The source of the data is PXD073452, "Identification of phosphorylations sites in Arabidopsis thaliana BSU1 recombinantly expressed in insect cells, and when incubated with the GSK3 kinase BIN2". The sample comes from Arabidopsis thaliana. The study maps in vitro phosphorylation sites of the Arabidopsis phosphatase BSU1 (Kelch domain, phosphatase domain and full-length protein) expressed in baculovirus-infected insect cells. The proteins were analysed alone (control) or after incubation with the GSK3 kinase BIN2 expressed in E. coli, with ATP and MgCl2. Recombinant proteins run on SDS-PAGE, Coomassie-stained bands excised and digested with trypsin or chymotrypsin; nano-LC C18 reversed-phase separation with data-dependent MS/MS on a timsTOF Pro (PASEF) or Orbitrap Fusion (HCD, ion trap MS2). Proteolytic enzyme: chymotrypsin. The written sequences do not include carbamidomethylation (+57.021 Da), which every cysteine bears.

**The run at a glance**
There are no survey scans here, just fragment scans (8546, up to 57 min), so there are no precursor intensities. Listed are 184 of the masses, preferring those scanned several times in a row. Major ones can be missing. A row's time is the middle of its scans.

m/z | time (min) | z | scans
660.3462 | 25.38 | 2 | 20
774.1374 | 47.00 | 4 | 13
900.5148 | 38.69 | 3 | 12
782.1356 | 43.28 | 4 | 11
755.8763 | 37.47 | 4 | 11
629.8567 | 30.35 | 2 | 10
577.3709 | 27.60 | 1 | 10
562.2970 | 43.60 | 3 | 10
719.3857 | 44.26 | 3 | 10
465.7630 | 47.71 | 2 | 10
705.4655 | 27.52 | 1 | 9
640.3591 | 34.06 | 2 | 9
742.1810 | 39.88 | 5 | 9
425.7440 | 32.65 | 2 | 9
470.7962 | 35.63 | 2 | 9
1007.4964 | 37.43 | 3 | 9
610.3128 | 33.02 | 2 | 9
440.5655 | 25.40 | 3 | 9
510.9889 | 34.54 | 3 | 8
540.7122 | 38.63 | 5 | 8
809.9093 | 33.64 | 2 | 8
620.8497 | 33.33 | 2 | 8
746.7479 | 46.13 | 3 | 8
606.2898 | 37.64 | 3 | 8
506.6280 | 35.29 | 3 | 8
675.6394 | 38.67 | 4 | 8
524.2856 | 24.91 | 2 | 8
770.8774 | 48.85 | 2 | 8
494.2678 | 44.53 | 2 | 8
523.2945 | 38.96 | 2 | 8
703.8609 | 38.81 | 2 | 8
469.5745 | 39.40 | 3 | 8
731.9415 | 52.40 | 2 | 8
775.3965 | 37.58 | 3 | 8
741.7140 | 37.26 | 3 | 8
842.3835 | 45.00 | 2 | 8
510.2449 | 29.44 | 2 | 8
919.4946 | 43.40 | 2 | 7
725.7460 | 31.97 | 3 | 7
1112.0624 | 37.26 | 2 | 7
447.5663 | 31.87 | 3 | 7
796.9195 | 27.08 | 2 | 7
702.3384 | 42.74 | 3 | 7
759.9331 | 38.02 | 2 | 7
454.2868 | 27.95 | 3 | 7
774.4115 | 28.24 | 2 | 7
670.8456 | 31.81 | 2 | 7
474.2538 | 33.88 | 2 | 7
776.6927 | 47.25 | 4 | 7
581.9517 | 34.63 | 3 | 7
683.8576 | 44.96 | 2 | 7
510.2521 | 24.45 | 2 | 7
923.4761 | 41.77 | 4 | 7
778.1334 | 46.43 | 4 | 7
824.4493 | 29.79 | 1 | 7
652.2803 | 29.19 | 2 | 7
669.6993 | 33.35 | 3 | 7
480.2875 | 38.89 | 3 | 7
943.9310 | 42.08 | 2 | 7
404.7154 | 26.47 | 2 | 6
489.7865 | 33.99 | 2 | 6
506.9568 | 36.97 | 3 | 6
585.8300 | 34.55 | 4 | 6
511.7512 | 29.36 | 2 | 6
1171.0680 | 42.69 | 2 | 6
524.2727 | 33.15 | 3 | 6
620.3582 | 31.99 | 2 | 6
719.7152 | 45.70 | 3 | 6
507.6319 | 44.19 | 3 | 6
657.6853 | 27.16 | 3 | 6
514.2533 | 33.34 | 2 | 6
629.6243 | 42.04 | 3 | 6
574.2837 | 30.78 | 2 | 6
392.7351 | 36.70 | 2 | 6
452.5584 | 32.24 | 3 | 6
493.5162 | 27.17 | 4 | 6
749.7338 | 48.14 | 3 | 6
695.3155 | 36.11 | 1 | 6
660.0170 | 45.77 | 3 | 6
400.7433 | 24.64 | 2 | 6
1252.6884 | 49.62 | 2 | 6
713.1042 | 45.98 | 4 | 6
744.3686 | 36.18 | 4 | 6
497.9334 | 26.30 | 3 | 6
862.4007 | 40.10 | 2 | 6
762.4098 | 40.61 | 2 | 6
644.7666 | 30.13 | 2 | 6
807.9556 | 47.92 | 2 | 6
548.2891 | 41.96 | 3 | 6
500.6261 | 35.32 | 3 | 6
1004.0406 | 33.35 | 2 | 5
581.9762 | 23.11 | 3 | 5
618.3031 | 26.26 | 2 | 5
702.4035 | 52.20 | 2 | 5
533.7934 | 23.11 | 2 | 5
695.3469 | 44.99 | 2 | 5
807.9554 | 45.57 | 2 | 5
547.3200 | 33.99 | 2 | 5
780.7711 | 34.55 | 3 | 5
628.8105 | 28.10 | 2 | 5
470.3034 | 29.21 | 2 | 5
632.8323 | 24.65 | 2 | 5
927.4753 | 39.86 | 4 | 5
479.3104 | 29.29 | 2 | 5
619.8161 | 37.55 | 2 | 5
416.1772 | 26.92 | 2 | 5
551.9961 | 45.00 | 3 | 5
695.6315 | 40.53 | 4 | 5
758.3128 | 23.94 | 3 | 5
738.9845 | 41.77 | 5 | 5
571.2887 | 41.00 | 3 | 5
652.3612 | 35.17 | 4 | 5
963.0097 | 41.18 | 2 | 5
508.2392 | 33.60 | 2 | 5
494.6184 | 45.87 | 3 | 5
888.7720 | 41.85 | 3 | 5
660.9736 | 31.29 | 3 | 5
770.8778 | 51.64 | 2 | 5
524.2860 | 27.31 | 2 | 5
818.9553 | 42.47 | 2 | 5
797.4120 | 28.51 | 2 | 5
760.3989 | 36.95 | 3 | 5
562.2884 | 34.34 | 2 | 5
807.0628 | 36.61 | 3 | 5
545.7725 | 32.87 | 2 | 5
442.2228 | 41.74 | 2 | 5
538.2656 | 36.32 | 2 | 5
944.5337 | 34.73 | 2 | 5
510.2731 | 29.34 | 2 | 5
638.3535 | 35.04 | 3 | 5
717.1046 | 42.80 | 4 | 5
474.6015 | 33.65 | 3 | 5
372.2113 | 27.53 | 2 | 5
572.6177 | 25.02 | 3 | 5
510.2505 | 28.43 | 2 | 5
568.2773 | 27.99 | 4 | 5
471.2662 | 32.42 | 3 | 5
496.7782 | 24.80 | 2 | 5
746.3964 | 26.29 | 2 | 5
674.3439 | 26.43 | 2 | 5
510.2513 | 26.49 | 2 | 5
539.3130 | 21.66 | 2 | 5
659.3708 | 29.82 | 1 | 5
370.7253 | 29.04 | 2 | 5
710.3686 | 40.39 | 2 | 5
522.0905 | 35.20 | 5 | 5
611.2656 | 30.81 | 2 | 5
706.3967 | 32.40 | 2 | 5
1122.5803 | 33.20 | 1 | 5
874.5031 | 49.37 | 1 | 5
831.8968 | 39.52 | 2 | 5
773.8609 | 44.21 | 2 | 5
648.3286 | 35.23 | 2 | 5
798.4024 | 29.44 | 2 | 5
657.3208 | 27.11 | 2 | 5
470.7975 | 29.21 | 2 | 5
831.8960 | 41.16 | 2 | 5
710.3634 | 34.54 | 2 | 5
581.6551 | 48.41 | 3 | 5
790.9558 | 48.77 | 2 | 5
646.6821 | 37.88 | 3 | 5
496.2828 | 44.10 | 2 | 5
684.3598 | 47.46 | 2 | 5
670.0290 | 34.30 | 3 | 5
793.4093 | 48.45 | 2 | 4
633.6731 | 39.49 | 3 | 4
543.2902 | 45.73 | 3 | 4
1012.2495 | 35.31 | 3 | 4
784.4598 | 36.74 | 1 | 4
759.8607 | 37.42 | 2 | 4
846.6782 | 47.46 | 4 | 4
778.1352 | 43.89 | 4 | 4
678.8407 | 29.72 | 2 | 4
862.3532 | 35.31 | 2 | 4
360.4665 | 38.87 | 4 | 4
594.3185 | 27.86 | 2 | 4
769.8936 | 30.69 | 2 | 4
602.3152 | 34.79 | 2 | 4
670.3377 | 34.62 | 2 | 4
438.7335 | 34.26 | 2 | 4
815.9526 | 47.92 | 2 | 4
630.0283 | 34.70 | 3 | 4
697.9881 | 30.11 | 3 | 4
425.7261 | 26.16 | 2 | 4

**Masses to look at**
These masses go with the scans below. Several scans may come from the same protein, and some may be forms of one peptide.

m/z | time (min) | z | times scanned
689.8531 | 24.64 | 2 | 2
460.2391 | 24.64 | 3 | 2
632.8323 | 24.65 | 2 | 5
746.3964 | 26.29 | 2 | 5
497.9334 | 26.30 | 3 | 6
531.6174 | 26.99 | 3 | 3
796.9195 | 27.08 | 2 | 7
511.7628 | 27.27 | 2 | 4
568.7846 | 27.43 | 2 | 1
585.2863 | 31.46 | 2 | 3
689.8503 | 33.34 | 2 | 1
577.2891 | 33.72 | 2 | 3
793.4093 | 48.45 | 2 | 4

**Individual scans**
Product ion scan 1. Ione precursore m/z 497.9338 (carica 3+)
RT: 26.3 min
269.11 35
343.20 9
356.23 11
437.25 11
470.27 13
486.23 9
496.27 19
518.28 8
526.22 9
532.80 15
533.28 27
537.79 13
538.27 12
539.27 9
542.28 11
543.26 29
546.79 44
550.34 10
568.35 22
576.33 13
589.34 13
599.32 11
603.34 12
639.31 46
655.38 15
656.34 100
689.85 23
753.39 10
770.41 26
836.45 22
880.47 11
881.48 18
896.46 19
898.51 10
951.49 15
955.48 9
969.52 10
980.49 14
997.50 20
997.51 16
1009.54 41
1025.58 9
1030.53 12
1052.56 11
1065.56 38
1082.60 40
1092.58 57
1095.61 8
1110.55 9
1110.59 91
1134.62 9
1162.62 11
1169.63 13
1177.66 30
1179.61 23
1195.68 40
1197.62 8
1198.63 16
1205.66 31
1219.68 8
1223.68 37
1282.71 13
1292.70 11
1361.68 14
Labelled peaks: 269.11 (y2) | 343.20 (int(QTI)) | 356.23 (b4) | 470.27 (b5) | 496.27 (b10-H2O 2+) | 546.79 (b11-H2O 2+) | 568.35 (int(PKQTI)) | 603.34 (b12-H2O 2+) | 639.31 (b7-NH3) | 655.38 (int(PKQTIS)) | 656.34 (b7) | 689.85 (y13 2+) | 753.39 (b8) | 836.45 (y7) | 881.48 (b9) | 1009.54 (b10) | 1082.60 (a11) | 1092.58 (b11-H2O) | 1110.59 (b11) | 1195.68 (a12) | 1205.66 (b12-H2O) | 1223.68 (b12) | 1292.70 (b13-H2O) | 1361.68 (y13-NH3)
Likeliest peptide: IGGKNGEPKQTISY, probability 0.99

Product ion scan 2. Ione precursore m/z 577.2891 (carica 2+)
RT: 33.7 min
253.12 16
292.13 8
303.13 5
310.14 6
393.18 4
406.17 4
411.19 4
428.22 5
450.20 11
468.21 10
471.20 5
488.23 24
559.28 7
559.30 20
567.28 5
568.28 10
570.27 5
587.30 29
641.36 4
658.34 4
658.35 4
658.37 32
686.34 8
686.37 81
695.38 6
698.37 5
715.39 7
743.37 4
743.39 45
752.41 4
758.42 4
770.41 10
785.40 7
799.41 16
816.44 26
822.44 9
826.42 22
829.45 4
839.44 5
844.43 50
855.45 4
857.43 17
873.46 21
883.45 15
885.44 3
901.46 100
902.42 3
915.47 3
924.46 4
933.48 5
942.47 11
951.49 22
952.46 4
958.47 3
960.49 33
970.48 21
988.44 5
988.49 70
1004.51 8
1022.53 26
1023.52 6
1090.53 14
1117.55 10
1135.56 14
Labelled peaks: 253.12 (y2) | 292.13 (y3-H2O) | 303.13 (int(GTGS)) | 310.14 (y3) | 393.18 (y4-H2O) | 411.19 (y4) | 450.20 (y5-H2O) | 468.21 (y5) | 471.20 (b4-NH3) | 488.23 (b4) | 559.30 (a5) | 567.28 (y6) | 568.28 (p-H2O 2+) | 570.27 (b5-NH3) | 587.30 (b5) | 658.37 (a6) | 686.37 (b6) | 715.39 (a7) | 743.39 (b7) | 816.44 (a8) | 822.44 (y8) | 826.42 (b8-H2O) | 844.43 (b8) | 873.46 (a9) | 883.45 (b9-H2O) | 901.46 (b9) | 933.48 (y9-H2O) | 951.49 (y9) | 960.49 (a10) | 970.48 (b10-H2O) | 988.49 (b10) | 1004.51 (y10-H2O) | 1022.53 (y10)
Likeliest peptide: MAERVVGTGSF, probability 0.99

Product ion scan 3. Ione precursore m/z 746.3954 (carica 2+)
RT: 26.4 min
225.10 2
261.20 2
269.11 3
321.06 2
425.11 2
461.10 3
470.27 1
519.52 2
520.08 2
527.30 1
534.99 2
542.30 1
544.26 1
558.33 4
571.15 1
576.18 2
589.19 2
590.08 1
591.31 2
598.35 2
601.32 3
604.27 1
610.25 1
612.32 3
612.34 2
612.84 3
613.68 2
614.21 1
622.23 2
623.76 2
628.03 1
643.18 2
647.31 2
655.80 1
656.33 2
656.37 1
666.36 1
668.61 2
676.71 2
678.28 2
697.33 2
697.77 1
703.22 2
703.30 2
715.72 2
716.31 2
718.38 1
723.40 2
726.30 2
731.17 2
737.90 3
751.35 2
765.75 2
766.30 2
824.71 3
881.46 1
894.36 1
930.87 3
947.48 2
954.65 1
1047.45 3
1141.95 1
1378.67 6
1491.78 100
Same neutral mass as scan 1, in a different charge state and at about the same time. Recurring here: scan 1's b5, b7 and y2.
Labelled peaks: 269.11 (y2) | 470.27 (b5) | 527.30 (b6) | 612.34 (b12 2+) | 656.33 (b7) | 947.48 (y8-H2O) | 1378.67 (y13) | 1491.78 (p)
Likeliest peptide: IGGKNGEPKQTISY, probability 0.55; or something else, probability 0.45

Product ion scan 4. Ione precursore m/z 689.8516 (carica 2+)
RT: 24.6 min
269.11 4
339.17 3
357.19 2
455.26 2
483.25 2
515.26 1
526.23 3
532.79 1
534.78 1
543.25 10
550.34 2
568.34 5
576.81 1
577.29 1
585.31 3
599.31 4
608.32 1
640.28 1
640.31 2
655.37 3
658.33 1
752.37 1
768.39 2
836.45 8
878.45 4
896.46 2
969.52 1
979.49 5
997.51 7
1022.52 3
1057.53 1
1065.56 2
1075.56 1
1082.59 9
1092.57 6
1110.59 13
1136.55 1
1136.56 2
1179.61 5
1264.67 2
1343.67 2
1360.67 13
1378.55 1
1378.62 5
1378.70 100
Relative to scan 1, this peptide measures about 113.09 Da lighter. The peaks in common include that scan's y2 and y7. Moved by the same mass: that scan's b5 to 357.19 (b4 here), b7 to 543.25 (b6 here), b8 to 640.31 (b7 here), b9 to 768.39 (b8 here), b10 to 896.46 (b9 here).
Labelled peaks: 269.11 (y2) | 339.17 (b4-H2O) | 357.19 (b4) | 455.26 (int(PKQT)) | 483.25 (y4) | 515.26 (a6) | 526.23 (b6-NH3) | 543.25 (b6) | 568.34 (int(PKQTI)) | 599.31 (b12 2+) | 640.31 (b7) | 655.37 (int(PKQTIS)) | 768.39 (b8) | 836.45 (y7) | 878.45 (b9-H2O) | 896.46 (b9) | 969.52 (a10) | 979.49 (b10-H2O) | 997.51 (b10) | 1022.52 (y9) | 1082.59 (a11) | 1092.57 (b11-H2O) | 1110.59 (b11) | 1136.56 (y10) | 1179.61 (b12-H2O) | 1264.67 (y11) | 1378.70 (p)
Likeliest peptide: GGKNGEPKQTISY, probability 0.99

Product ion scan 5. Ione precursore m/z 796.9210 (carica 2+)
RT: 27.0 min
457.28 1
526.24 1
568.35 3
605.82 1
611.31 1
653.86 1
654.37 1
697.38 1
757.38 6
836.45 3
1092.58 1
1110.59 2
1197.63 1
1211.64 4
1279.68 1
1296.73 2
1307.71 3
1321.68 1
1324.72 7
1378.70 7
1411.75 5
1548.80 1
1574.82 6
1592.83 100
Against scan 1, this peptide measures about 101.05 Da heavier. Recurring here: scan 1's y7. Shifted by that mass: that scan's b4 to 457.28 (b5 here), b7 to 757.38 (b8 here), b10 to 1110.59 (b11 here), b11 to 1211.64 (b12 here), b12 to 1324.72 (b13 here).
Labelled peaks: 457.28 (b5) | 568.35 (int(PKQTI)) | 611.31 (y5) | 653.86 (b13-H2O 2+) | 654.37 (b13-H2O 2+ isotope) | 697.38 (b14-H2O 2+) | 757.38 (b8) | 836.45 (y7) | 1092.58 (b11-H2O) | 1110.59 (b11) | 1211.64 (b12) | 1296.73 (a13) | 1321.68 (y12) | 1324.72 (b13) | 1378.70 (y13) | 1411.75 (b14) | 1592.83 (p)
Likeliest peptide: TIGGKNGEPKQTISY, probability 0.99

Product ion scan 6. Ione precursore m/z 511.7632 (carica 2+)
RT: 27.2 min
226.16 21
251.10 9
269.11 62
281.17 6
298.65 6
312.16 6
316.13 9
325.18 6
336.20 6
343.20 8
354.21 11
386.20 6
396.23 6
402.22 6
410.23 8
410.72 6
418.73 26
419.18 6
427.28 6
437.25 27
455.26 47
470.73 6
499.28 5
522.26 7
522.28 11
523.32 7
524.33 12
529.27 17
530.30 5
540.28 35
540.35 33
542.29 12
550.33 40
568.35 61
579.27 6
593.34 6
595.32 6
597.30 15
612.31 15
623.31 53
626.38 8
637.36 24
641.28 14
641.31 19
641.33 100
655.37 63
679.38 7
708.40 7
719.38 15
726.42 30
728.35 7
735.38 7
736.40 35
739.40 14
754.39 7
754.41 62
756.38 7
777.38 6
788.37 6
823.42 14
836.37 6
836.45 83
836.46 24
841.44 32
Compared with scan 4, this peptide measures about 356.18 Da lighter. Recurring here: scan 4's y2 and y7. Shifted by that mass: scan 4's b9 to 540.28 (b5 here), b10 to 641.33 (b6 here), b11 to 754.41 (b7 here).
Labelled peaks: 226.16 (int(PK)) | 251.10 (y2-H2O) | 269.11 (y2) | 312.16 (b6-H2O 2+) | 343.20 (int(QTI)) | 354.21 (int(PKQ)) | 418.73 (y7 2+) | 455.26 (int(PKQT)) | 522.26 (b5-H2O) | 540.28 (b5) | 568.35 (int(PKQTI)) | 623.31 (b6-H2O) | 641.33 (b6) | 655.37 (int(PKQTIS)) | 726.42 (a7) | 736.40 (b7-H2O) | 739.40 (y6) | 754.41 (b7) | 823.42 (b8-H2O) | 836.45 (y7) | 841.44 (b8)
Likeliest peptide: GEPKQTISY, probability 0.99

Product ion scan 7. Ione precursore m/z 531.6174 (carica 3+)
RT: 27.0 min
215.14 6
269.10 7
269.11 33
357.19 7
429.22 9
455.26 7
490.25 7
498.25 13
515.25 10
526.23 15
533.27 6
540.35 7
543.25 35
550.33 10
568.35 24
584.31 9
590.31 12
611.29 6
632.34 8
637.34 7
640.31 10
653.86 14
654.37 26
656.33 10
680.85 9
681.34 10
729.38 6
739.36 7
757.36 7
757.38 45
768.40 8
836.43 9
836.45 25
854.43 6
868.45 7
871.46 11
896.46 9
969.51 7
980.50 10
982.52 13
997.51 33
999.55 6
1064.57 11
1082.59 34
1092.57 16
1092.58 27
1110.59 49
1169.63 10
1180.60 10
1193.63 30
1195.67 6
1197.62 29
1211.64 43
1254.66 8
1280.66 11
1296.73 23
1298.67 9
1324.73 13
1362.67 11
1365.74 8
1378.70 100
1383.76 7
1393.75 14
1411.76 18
The same neutral mass as scan 5, in a different charge state and at about the same time. Recurring here: scan 5's b8, b11, b12, b13, b14, y7 and y13.
Labelled peaks: 215.14 (b2) | 269.11 (y2) | 357.19 (int(GGKN)) | 455.26 (int(PKQT)) | 568.35 (int(PKQTI)) | 653.86 (b13-H2O 2+) | 680.85 (y13-H2O 2+) | 681.34 (y13-NH3 2+) | 757.38 (b8) | 836.43 (b9-H2O) | 836.45 (y7) | 854.43 (b9) | 982.52 (b10) | 1082.59 (a11) | 1092.58 (b11-H2O) | 1110.59 (b11) | 1193.63 (b12-H2O) | 1211.64 (b12) | 1296.73 (a13) | 1324.73 (b13) | 1378.70 (y13) | 1383.76 (a14) | 1393.75 (b14-H2O) | 1411.76 (b14)
Likeliest peptide: TIGGKNGEPKQTISY, probability 0.99

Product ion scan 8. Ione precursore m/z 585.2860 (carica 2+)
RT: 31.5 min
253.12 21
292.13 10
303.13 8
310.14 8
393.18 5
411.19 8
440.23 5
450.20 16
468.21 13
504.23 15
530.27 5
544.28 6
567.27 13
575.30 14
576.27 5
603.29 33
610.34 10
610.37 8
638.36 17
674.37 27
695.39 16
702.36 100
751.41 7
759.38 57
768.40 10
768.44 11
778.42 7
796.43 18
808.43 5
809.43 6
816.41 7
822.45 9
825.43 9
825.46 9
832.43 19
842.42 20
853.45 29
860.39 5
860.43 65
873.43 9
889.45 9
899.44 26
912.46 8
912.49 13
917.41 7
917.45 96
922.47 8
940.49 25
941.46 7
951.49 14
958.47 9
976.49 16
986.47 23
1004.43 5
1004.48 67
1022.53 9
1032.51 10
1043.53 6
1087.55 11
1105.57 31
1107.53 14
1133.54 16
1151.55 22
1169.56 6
Relative to scan 2, the neutral mass is about 15.99 Da heavier. Recurring here: that scan's y2, y3, y4, y5, y6, y8, y9 and y10. Shifted by that mass: that scan's b4 to 504.23, b5 to 603.29, b6 to 702.36, b7 to 759.38, b8 to 860.43.
Labelled peaks: 253.12 (y2) | 292.13 (y3-H2O) | 303.13 (int(GTGS)) | 310.14 (y3) | 393.18 (y4-H2O) | 411.19 (y4) | 440.23 (b4-CH4SO) | 450.20 (y5-H2O) | 468.21 (y5) | 504.23 (b4) | 567.27 (y6) | 575.30 (a5) | 603.29 (b5) | 638.36 (b6-CH4SO) | 674.37 (a6) | 695.39 (b7-CH4SO) | 702.36 (b6) | 759.38 (b7) | 796.43 (b8-CH4SO) | 822.45 (y8) | 832.43 (a8) | 842.42 (b8-H2O) | 853.45 (b9-CH4SO) | 860.43 (b8) | 889.45 (a9) | 899.44 (b9-H2O) | 917.45 (b9) | 940.49 (b10-CH4SO) | 951.49 (y9) | 976.49 (a10) | 986.47 (b10-H2O) | 1004.48 (b10) | 1022.53 (y10) | 1169.56 (p)
Likeliest peptide: M(ox)AERVVGTGSF, probability 0.99

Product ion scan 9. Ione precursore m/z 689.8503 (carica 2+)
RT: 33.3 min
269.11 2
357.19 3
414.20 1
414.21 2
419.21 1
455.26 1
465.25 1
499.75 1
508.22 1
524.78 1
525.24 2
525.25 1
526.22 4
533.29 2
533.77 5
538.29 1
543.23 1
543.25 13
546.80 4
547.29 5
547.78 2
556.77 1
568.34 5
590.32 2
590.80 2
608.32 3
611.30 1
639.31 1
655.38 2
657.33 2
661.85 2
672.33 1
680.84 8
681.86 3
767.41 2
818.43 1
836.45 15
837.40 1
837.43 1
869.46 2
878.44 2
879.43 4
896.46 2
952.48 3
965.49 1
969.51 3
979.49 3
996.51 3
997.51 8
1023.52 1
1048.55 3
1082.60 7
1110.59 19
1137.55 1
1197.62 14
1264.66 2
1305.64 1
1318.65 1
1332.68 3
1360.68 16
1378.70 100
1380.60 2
The same precursor as scan 4, but 9 min later. Shared peaks include scan 4's b4, b6, b9, b10, b11, y2, y7 and y11.
Labelled peaks: 269.11 (y2) | 357.19 (b4) | 414.21 (b5) | 455.26 (int(PKQT)) | 525.24 (b6-H2O) | 526.22 (b6-NH3) | 543.25 (b6) | 546.80 (b11-H2O 2+) | 547.29 (b11-NH3 2+) | 568.34 (int(PKQTI)) | 590.32 (b12-H2O 2+) | 590.80 (b12-NH3 2+) | 611.30 (y5) | 655.38 (int(PKQTIS)) | 680.84 (p-H2O 2+) | 818.43 (y7-H2O) | 836.45 (y7) | 878.44 (b9-H2O) | 879.43 (b9-NH3) | 896.46 (b9) | 965.49 (y8) | 969.51 (a10) | 979.49 (b10-H2O) | 997.51 (b10) | 1082.60 (a11) | 1110.59 (b11) | 1197.62 (b12) | 1264.66 (y11) | 1378.70 (p)
Likeliest peptide: GGKNGEPKQTISY, probability 0.99

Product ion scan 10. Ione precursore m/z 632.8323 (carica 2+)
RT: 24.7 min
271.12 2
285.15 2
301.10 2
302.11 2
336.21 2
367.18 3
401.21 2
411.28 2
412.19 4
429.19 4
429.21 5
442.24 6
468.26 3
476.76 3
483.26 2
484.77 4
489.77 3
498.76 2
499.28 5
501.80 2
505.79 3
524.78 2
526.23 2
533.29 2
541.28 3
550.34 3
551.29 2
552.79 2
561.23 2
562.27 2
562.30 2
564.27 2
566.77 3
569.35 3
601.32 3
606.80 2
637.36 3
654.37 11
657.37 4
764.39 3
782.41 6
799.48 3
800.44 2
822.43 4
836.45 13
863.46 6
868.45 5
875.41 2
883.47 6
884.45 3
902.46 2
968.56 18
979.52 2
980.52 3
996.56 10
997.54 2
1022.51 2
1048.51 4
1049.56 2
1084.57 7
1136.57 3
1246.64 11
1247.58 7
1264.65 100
Against scan 9, this peptide measures about 114.04 Da lighter. The peaks in common include scan 9's y7. Moved by the same mass: that scan's b6 to 429.21 (b4 here), b9 to 782.41 (b7 here), b10 to 883.47 (b8 here), b11 to 996.56 (b9 here).
Labelled peaks: 412.19 (b4-NH3) | 429.21 (b4) | 442.24 (b8 2+) | 483.26 (y8 2+) | 489.77 (b9-H2O 2+) | 533.29 (b10-H2O 2+) | 654.37 (b6) | 764.39 (b7-H2O) | 782.41 (b7) | 836.45 (y7) | 883.47 (b8) | 968.56 (a9) | 979.52 (b9-NH3) | 980.52 (b9-NH3 isotope) | 996.56 (b9) | 1022.51 (y9) | 1136.57 (y10) | 1264.65 (p)
Likeliest peptide: KNGEPKQTISY, probability 0.99

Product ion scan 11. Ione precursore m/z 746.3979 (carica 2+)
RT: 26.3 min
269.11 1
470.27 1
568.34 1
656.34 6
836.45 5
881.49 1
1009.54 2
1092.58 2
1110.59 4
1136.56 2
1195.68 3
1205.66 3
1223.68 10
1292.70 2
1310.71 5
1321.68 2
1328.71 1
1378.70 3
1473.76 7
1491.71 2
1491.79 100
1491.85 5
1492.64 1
Same neutral mass as scan 1, in a different charge state and at about the same time. The peaks in common include that scan's b5, b7, b9, b10, b11, b12, y2 and y7.
Labelled peaks: 269.11 (y2) | 470.27 (b5) | 568.34 (int(PKQTI)) | 656.34 (b7) | 836.45 (y7) | 881.49 (b9) | 1009.54 (b10) | 1092.58 (b11-H2O) | 1110.59 (b11) | 1136.56 (y10) | 1195.68 (a12) | 1205.66 (b12-H2O) | 1223.68 (b12) | 1292.70 (b13-H2O) | 1310.71 (b13) | 1321.68 (y12) | 1378.70 (y13) | 1491.79 (p)
Likeliest peptide: IGGKNGEPKQTISY, probability 0.99

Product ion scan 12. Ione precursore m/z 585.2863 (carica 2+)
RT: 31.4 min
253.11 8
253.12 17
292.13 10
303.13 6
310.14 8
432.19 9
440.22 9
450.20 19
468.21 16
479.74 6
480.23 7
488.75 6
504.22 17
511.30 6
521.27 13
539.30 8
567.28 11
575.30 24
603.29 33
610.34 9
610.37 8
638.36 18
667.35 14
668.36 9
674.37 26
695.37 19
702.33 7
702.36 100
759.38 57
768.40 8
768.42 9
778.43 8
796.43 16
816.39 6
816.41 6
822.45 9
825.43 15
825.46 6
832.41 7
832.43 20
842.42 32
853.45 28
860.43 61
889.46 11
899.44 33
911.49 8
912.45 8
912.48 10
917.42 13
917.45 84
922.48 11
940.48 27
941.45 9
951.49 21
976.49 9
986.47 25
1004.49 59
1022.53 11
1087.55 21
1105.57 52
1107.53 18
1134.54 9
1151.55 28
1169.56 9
The same precursor as scan 8 and at about the same time. Recurring here: that scan's b10, y2, y3, y5, y6, y8, y9 and y10.
Labelled peaks: 253.12 (y2) | 292.13 (y3-H2O) | 303.13 (int(GTGS)) | 310.14 (y3) | 450.20 (y5-H2O) | 468.21 (y5) | 504.22 (b4) | 539.30 (b5-CH4SO) | 567.28 (y6) | 575.30 (a5) | 603.29 (b5) | 638.36 (b6-CH4SO) | 674.37 (a6) | 702.36 (b6) | 759.38 (b7) | 796.43 (b8-CH4SO) | 822.45 (y8) | 832.43 (a8) | 842.42 (b8-H2O) | 853.45 (b9-CH4SO) | 860.43 (b8) | 889.46 (a9) | 899.44 (b9-H2O) | 917.45 (b9) | 940.48 (b10-CH4SO) | 951.49 (y9) | 976.49 (a10) | 986.47 (b10-H2O) | 1004.49 (b10) | 1022.53 (y10) | 1169.56 (p)
Likeliest peptide: M(ox)AERVVGTGSF, probability 0.99

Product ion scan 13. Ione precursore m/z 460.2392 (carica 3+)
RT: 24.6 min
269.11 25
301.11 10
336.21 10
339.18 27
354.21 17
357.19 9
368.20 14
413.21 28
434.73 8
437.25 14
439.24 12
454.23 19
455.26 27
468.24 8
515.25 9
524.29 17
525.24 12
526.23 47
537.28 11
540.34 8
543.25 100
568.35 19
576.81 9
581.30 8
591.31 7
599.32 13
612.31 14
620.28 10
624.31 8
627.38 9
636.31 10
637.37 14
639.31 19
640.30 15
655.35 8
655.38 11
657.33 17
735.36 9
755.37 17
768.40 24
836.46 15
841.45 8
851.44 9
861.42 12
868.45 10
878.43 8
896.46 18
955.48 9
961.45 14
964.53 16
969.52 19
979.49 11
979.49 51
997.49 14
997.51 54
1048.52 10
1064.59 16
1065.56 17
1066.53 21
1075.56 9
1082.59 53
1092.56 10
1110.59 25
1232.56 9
Same neutral mass as scan 4, at another charge and at about the same time. Recurring here: that scan's b7, b8, b9, b10, b11, b12 2+, y2 and y7.
Labelled peaks: 269.11 (y2) | 339.18 (b4-H2O) | 357.19 (b4) | 454.23 (p-H2O 3+) | 455.26 (int(PKQT)) | 525.24 (b6-H2O) | 526.23 (b6-NH3) | 543.25 (b6) | 568.35 (int(PKQTI)) | 599.32 (b12 2+) | 612.31 (a7) | 624.31 (y11-NH3 2+) | 640.30 (b7) | 655.38 (int(PKQTIS)) | 768.40 (b8) | 836.46 (y7) | 878.43 (b9-H2O) | 896.46 (b9) | 969.52 (a10) | 979.49 (b10-H2O) | 997.51 (b10) | 1082.59 (a11) | 1092.56 (b11-H2O) | 1110.59 (b11)
Likeliest peptide: GGKNGEPKQTISY, probability 0.99

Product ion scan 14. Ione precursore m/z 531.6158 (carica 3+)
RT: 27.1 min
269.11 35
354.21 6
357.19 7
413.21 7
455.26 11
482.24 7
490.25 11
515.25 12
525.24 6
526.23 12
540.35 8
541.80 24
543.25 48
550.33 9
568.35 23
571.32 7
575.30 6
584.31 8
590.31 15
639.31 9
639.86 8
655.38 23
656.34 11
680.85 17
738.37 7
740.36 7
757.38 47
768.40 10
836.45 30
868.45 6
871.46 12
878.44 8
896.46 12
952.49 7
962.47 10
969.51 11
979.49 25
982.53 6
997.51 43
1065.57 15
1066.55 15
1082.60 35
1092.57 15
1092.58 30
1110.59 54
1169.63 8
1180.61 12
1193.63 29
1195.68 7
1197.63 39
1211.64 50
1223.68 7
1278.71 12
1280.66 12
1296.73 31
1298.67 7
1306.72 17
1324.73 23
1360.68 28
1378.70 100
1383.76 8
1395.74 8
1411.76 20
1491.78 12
The same neutral mass as scan 5, in a different charge state and at about the same time. The peaks in common include that scan's b8, b11, b12, b13, b14, y7 and y13.
Labelled peaks: 269.11 (y2) | 354.21 (int(PKQ)) | 357.19 (int(GGKN)) | 455.26 (int(PKQT)) | 568.35 (int(PKQTI)) | 571.32 (b6) | 655.38 (int(PKQTIS)) | 680.85 (y13-H2O 2+) | 740.36 (b8-NH3) | 757.38 (b8) | 836.45 (y7) | 982.53 (b10) | 1082.60 (a11) | 1092.58 (b11-H2O) | 1110.59 (b11) | 1193.63 (b12-H2O) | 1211.64 (b12) | 1296.73 (a13) | 1306.72 (b13-H2O) | 1324.73 (b13) | 1360.68 (y13-H2O) | 1378.70 (y13) | 1383.76 (a14) | 1411.76 (b14) | 1491.78 (y14)
Likeliest peptide: TIGGKNGEPKQTISY, probability 0.99

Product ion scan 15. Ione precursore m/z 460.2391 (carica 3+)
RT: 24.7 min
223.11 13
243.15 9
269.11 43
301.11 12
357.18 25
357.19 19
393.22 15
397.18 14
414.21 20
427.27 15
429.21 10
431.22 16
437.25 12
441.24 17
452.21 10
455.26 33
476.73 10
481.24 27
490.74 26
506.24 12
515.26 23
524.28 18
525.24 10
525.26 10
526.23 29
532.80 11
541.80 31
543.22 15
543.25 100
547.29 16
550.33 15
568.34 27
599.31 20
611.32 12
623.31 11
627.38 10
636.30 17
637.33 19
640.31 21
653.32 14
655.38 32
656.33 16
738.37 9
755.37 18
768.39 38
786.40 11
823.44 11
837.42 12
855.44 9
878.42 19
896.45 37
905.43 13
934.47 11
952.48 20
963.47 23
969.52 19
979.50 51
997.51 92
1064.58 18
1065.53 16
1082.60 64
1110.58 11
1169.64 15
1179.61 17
The same precursor as scan 13 and at about the same time. Recurring here: that scan's b6, b7, b8, b9, b10, b11, b12 2+ and y2.
Labelled peaks: 243.15 (b3) | 269.11 (y2) | 301.11 (int(NGE)) | 357.19 (b4) | 397.18 (b5-NH3) | 414.21 (b5) | 429.21 (int(KNGE)) | 455.26 (int(PKQT)) | 490.74 (b10-NH3 2+) | 515.26 (a6) | 525.24 (b6-H2O) | 526.23 (b6-NH3) | 543.25 (b6) | 547.29 (b11-NH3 2+) | 568.34 (int(PKQTI)) | 599.31 (b12 2+) | 640.31 (b7) | 655.38 (int(PKQTIS)) | 768.39 (b8) | 896.45 (b9) | 969.52 (a10) | 979.50 (b10-H2O) | 997.51 (b10) | 1082.60 (a11) | 1110.58 (b11) | 1179.61 (b12-H2O)
Likeliest peptide: GGKNGEPKQTISY, probability 0.99

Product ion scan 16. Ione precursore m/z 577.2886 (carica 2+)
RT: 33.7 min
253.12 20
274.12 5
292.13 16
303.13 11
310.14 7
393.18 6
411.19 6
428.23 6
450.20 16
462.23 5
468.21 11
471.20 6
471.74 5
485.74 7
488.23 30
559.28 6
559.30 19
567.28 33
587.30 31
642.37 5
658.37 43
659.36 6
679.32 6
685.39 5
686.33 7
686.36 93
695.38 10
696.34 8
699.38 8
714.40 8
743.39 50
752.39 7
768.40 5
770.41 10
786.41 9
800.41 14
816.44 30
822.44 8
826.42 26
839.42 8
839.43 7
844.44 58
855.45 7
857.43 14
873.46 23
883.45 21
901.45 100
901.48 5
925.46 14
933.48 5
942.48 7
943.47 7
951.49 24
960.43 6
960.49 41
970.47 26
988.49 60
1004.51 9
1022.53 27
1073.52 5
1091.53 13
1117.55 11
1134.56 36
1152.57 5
The same precursor as scan 2 and at about the same time. Shared peaks include scan 2's y2, y3, y4, y5, y6, y8, y9 and y10.
Labelled peaks: 253.12 (y2) | 292.13 (y3-H2O) | 303.13 (int(GTGS)) | 310.14 (y3) | 393.18 (y4-H2O) | 411.19 (y4) | 450.20 (y5-H2O) | 468.21 (y5) | 471.20 (b4-NH3) | 485.74 (b10-H2O 2+) | 488.23 (b4) | 559.30 (a5) | 567.28 (y6) | 587.30 (b5) | 658.37 (a6) | 686.36 (b6) | 743.39 (b7) | 816.44 (a8) | 822.44 (y8) | 826.42 (b8-H2O) | 844.44 (b8) | 873.46 (a9) | 883.45 (b9-H2O) | 901.45 (b9) | 933.48 (y9-H2O) | 951.49 (y9) | 960.49 (a10) | 970.47 (b10-H2O) | 988.49 (b10) | 1004.51 (y10-H2O) | 1022.53 (y10)
Likeliest peptide: MAERVVGTGSF, probability 0.99

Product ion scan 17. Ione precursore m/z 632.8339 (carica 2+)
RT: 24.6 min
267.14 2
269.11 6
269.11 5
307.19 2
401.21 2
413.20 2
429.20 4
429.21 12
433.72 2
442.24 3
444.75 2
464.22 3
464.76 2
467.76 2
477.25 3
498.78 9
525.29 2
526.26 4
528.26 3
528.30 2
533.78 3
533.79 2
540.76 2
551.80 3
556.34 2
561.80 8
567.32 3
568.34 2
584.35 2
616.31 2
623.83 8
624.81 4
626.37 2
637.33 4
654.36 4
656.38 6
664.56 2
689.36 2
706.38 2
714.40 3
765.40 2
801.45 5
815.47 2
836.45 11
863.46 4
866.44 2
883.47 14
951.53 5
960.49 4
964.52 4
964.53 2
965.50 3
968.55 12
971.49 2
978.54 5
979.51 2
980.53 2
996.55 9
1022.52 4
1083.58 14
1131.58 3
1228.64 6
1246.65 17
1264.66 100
Same precursor as scan 10 and at about the same time. Recurring here: that scan's b4, b6, b8, b8 2+, b9, y7 and y9.
Labelled peaks: 269.11 (y2) | 401.21 (a4) | 429.21 (b4) | 433.72 (b8-NH3 2+) | 442.24 (b8 2+) | 498.78 (b9 2+) | 526.26 (b5) | 533.78 (b10-NH3 2+) | 623.83 (p-H2O 2+) | 626.37 (a6) | 637.33 (b6-NH3) | 654.36 (b6) | 765.40 (b7-NH3) | 836.45 (y7) | 866.44 (b8-NH3) | 883.47 (b8) | 965.50 (y8) | 968.55 (a9) | 978.54 (b9-H2O) | 979.51 (b9-NH3) | 996.55 (b9) | 1022.52 (y9) | 1083.58 (b10) | 1264.66 (p)
Likeliest peptide: KNGEPKQTISY, probability 0.99

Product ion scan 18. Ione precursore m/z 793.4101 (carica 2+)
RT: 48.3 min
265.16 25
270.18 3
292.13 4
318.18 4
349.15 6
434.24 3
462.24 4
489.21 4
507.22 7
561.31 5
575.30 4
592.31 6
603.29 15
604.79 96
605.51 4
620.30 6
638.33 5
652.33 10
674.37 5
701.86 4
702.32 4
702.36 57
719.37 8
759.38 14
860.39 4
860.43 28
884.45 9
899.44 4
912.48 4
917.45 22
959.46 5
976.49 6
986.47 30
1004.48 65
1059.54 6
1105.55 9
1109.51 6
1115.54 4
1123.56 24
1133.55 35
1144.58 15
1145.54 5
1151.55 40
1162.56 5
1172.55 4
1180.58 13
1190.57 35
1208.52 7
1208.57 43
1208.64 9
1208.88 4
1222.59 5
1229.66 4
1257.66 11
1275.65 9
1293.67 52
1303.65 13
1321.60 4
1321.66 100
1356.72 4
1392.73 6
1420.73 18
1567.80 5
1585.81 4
Relative to scan 12, the neutral mass is about 416.25 Da heavier. Recurring here: that scan's b5, b6, b7, b8, b9 and b10. Shifted by that mass: scan 12's y5 to 884.45 (y9 here).
Labelled peaks: 265.16 (y2) | 270.18 (int(GIV)) | 292.13 (int(GSF)) | 318.18 (int(FGI)) | 349.15 (int(GSFG)) | 575.30 (a5) | 603.29 (b5) | 604.79 (b12 2+) | 652.33 (b13-H2O 2+) | 674.37 (a6) | 701.86 (b14-H2O 2+) | 702.36 (b6) | 759.38 (b7) | 860.43 (b8) | 884.45 (y9) | 899.44 (b9-H2O) | 917.45 (b9) | 976.49 (a10) | 986.47 (b10-H2O) | 1004.48 (b10) | 1123.56 (a11) | 1133.55 (b11-H2O) | 1144.58 (b12-CH4SO) | 1151.55 (b11) | 1180.58 (a12) | 1190.57 (b12-H2O) | 1208.57 (b12) | 1257.66 (b13-CH4SO) | 1293.67 (a13) | 1303.65 (b13-H2O) | 1321.66 (b13) | 1356.72 (b14-CH4SO) | 1392.73 (a14) | 1420.73 (b14) | 1585.81 (p)
Likeliest peptide: M(ox)AERVVGTGSFGIVF, probability 0.99

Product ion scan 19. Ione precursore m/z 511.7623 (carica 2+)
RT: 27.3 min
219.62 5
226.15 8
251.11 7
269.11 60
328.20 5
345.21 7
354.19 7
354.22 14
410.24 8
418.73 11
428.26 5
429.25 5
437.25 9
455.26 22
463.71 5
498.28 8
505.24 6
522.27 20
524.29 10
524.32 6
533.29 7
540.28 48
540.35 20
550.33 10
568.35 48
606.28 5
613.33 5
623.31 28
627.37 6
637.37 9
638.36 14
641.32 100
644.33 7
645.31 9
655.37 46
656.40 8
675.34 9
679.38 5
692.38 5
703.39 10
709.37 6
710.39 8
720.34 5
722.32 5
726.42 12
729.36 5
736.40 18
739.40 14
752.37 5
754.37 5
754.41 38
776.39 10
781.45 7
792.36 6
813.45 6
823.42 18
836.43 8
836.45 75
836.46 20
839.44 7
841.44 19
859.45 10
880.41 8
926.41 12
Same precursor as scan 6 and at about the same time. Recurring here: scan 6's b5, b6, b7, b8, y2, y6, y7 and y7 2+.
Labelled peaks: 226.15 (int(PK)) | 269.11 (y2) | 418.73 (y7 2+) | 455.26 (int(PKQT)) | 522.27 (b5-H2O) | 540.28 (b5) | 568.35 (int(PKQTI)) | 613.33 (a6) | 623.31 (b6-H2O) | 641.32 (b6) | 655.37 (int(PKQTIS)) | 726.42 (a7) | 736.40 (b7-H2O) | 739.40 (y6) | 754.41 (b7) | 813.45 (a8) | 823.42 (b8-H2O) | 836.45 (y7) | 841.44 (b8)
Likeliest peptide: GEPKQTISY, probability 0.99

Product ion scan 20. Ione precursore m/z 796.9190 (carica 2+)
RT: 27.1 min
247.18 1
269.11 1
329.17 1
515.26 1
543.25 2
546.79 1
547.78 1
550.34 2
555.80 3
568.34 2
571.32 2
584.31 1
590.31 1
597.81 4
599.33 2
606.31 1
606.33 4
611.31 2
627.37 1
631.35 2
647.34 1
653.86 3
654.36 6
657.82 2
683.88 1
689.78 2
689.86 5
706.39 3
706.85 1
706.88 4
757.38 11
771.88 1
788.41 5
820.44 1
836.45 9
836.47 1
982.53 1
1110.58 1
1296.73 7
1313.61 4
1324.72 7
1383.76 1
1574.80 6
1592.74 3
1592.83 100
The same neutral mass as scan 14, at another charge and at about the same time. The peaks in common include scan 14's b6, b8, b10, b11, b13, y2 and y7.
Labelled peaks: 269.11 (y2) | 546.79 (b11-H2O 2+) | 555.80 (b11 2+) | 568.34 (int(PKQTI)) | 571.32 (b6) | 597.81 (b12-NH3 2+) | 606.33 (b12 2+) | 611.31 (y5) | 653.86 (b13-H2O 2+) | 654.36 (b13-NH3 2+) | 689.86 (y13 2+) | 706.39 (b14 2+) | 757.38 (b8) | 788.41 (p-NH3 2+) | 836.45 (y7) | 982.53 (b10) | 1110.58 (b11) | 1296.73 (a13) | 1324.72 (b13) | 1592.83 (p)
Likeliest peptide: TIGGKNGEPKQTISY, probability 0.99

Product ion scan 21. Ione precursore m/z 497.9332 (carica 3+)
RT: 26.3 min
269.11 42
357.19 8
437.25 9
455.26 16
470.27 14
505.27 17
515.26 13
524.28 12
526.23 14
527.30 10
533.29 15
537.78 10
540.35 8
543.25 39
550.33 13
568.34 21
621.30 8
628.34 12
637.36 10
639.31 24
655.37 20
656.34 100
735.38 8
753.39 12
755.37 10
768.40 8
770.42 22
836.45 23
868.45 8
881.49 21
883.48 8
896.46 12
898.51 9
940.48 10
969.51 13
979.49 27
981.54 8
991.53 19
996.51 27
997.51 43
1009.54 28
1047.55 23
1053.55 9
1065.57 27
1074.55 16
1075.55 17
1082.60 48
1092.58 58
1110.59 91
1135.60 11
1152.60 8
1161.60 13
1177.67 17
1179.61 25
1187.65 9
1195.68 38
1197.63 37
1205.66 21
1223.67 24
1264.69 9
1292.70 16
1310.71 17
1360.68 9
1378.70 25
Same precursor as scan 1 and at about the same time. Recurring here: scan 1's b7, b8, b9, b10, b11, b12, y2 and y7.
Labelled peaks: 269.11 (y2) | 357.19 (int(GGKN)) | 455.26 (int(PKQT)) | 470.27 (b5) | 505.27 (b10 2+) | 527.30 (b6) | 568.34 (int(PKQTI)) | 628.34 (a7) | 639.31 (b7-NH3) | 656.34 (b7) | 735.38 (b8-H2O) | 753.39 (b8) | 836.45 (y7) | 881.49 (b9) | 981.54 (a10) | 991.53 (b10-H2O) | 1009.54 (b10) | 1082.60 (a11) | 1092.58 (b11-H2O) | 1110.59 (b11) | 1195.68 (a12) | 1205.66 (b12-H2O) | 1223.67 (b12) | 1292.70 (b13-H2O) | 1310.71 (b13) | 1360.68 (y13-H2O) | 1378.70 (y13)
Likeliest peptide: IGGKNGEPKQTISY, probability 0.99

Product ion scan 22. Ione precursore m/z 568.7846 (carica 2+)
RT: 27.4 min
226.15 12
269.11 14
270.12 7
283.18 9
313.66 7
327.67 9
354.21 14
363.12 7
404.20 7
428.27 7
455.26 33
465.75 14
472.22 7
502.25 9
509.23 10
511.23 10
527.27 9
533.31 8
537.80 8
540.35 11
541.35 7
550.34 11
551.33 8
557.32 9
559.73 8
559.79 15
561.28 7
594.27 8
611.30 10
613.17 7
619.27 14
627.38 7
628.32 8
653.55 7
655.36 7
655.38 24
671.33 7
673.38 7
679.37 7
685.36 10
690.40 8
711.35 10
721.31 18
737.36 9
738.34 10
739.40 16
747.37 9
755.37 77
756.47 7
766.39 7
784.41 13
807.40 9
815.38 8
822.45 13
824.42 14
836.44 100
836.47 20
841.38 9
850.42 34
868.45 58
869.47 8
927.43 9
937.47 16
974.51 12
Relative to scan 6, this peptide measures about 114.04 Da heavier. Recurring here: that scan's y2, y6 and y7. Moved by the same mass: scan 6's b6 to 755.37 (b7 here), b7 to 868.45 (b8 here).
Labelled peaks: 226.15 (int(PK)) | 269.11 (y2) | 327.67 (b6 2+) | 354.21 (int(PKQ)) | 455.26 (int(PKQT)) | 509.23 (b5-NH3) | 559.79 (p-H2O 2+) | 594.27 (y5-NH3) | 611.30 (y5) | 737.36 (b7-H2O) | 738.34 (b7-NH3) | 739.40 (y6) | 755.37 (b7) | 836.44 (y7) | 850.42 (b8-H2O) | 868.45 (b8) | 937.47 (b9-H2O)
Likeliest peptide: NGEPKQTISY, probability 0.99

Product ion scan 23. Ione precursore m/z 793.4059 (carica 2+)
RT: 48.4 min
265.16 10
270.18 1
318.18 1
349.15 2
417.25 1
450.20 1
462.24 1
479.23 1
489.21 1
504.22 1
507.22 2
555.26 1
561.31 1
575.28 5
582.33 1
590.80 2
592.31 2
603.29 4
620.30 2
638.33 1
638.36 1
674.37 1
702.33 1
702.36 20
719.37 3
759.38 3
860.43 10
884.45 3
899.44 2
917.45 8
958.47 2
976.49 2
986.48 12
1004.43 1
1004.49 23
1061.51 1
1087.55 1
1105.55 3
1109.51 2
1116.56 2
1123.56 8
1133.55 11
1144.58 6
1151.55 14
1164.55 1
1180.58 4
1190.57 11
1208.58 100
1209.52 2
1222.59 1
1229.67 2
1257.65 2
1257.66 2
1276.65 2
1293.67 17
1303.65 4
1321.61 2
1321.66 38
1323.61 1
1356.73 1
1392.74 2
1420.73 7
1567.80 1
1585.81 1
The same precursor as scan 18 and at about the same time. Recurring here: scan 18's b9, b10, b11, b12, b13, b14, y2 and y9.
Labelled peaks: 265.16 (y2) | 270.18 (int(GIV)) | 318.18 (int(FGI)) | 349.15 (int(GSFG)) | 417.25 (y4-H2O) | 504.22 (b4) | 582.33 (y5) | 603.29 (b5) | 638.36 (b6-CH4SO) | 674.37 (a6) | 702.36 (b6) | 759.38 (b7) | 860.43 (b8) | 884.45 (y9) | 899.44 (b9-H2O) | 917.45 (b9) | 976.49 (a10) | 986.48 (b10-H2O) | 1004.49 (b10) | 1123.56 (a11) | 1133.55 (b11-H2O) | 1144.58 (b12-CH4SO) | 1151.55 (b11) | 1180.58 (a12) | 1190.57 (b12-H2O) | 1208.58 (b12) | 1257.66 (b13-CH4SO) | 1293.67 (a13) | 1303.65 (b13-H2O) | 1321.66 (b13) | 1356.73 (b14-CH4SO) | 1392.74 (a14) | 1420.73 (b14) | 1585.81 (p)
Likeliest peptide: M(ox)AERVVGTGSFGIVF, probability 0.99

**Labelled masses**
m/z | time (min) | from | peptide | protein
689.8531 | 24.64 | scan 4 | GGKNGEPKQTISY | ASK7 (or a close relative)
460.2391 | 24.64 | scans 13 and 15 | GGKNGEPKQTISY | ASK7 (or a close relative)
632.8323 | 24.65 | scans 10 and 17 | KNGEPKQTISY | ASK7 (or a close relative)
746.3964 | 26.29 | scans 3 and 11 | IGGKNGEPKQTISY | ASK7 (or a close relative)
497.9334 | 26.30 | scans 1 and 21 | IGGKNGEPKQTISY | ASK7 (or a close relative)
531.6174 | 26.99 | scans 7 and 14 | TIGGKNGEPKQTISY | ASK7 (or a close relative)
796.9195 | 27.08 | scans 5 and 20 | TIGGKNGEPKQTISY | ASK7 (or a close relative)
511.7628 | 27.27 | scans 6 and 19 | GEPKQTISY | ASK7 (or a close relative)
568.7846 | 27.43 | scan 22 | NGEPKQTISY | ASK7 (or a close relative)
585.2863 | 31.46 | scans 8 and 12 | M(ox)AERVVGTGSF | ASK7 (or a close relative)
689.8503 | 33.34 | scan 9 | GGKNGEPKQTISY | ASK7 (or a close relative)
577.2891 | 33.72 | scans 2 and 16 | MAERVVGTGSF | ASK7 (or a close relative)
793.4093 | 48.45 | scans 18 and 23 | M(ox)AERVVGTGSFGIVF | ASK7 (or a close relative)

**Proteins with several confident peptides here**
- Scans 1, 2, 4, 5, 6, 7, 8, 9, 10, 11, 12, 13, 14, 15, 16, 17, 18, 19, 20, 21, 22 and 23: 8 peptides of Shaggy-related protein kinase eta (ASK7, Q39011). These scans cover residues 26-55 of its 380 residues. Each could also come from a close relative. Scan 3 may belong here too.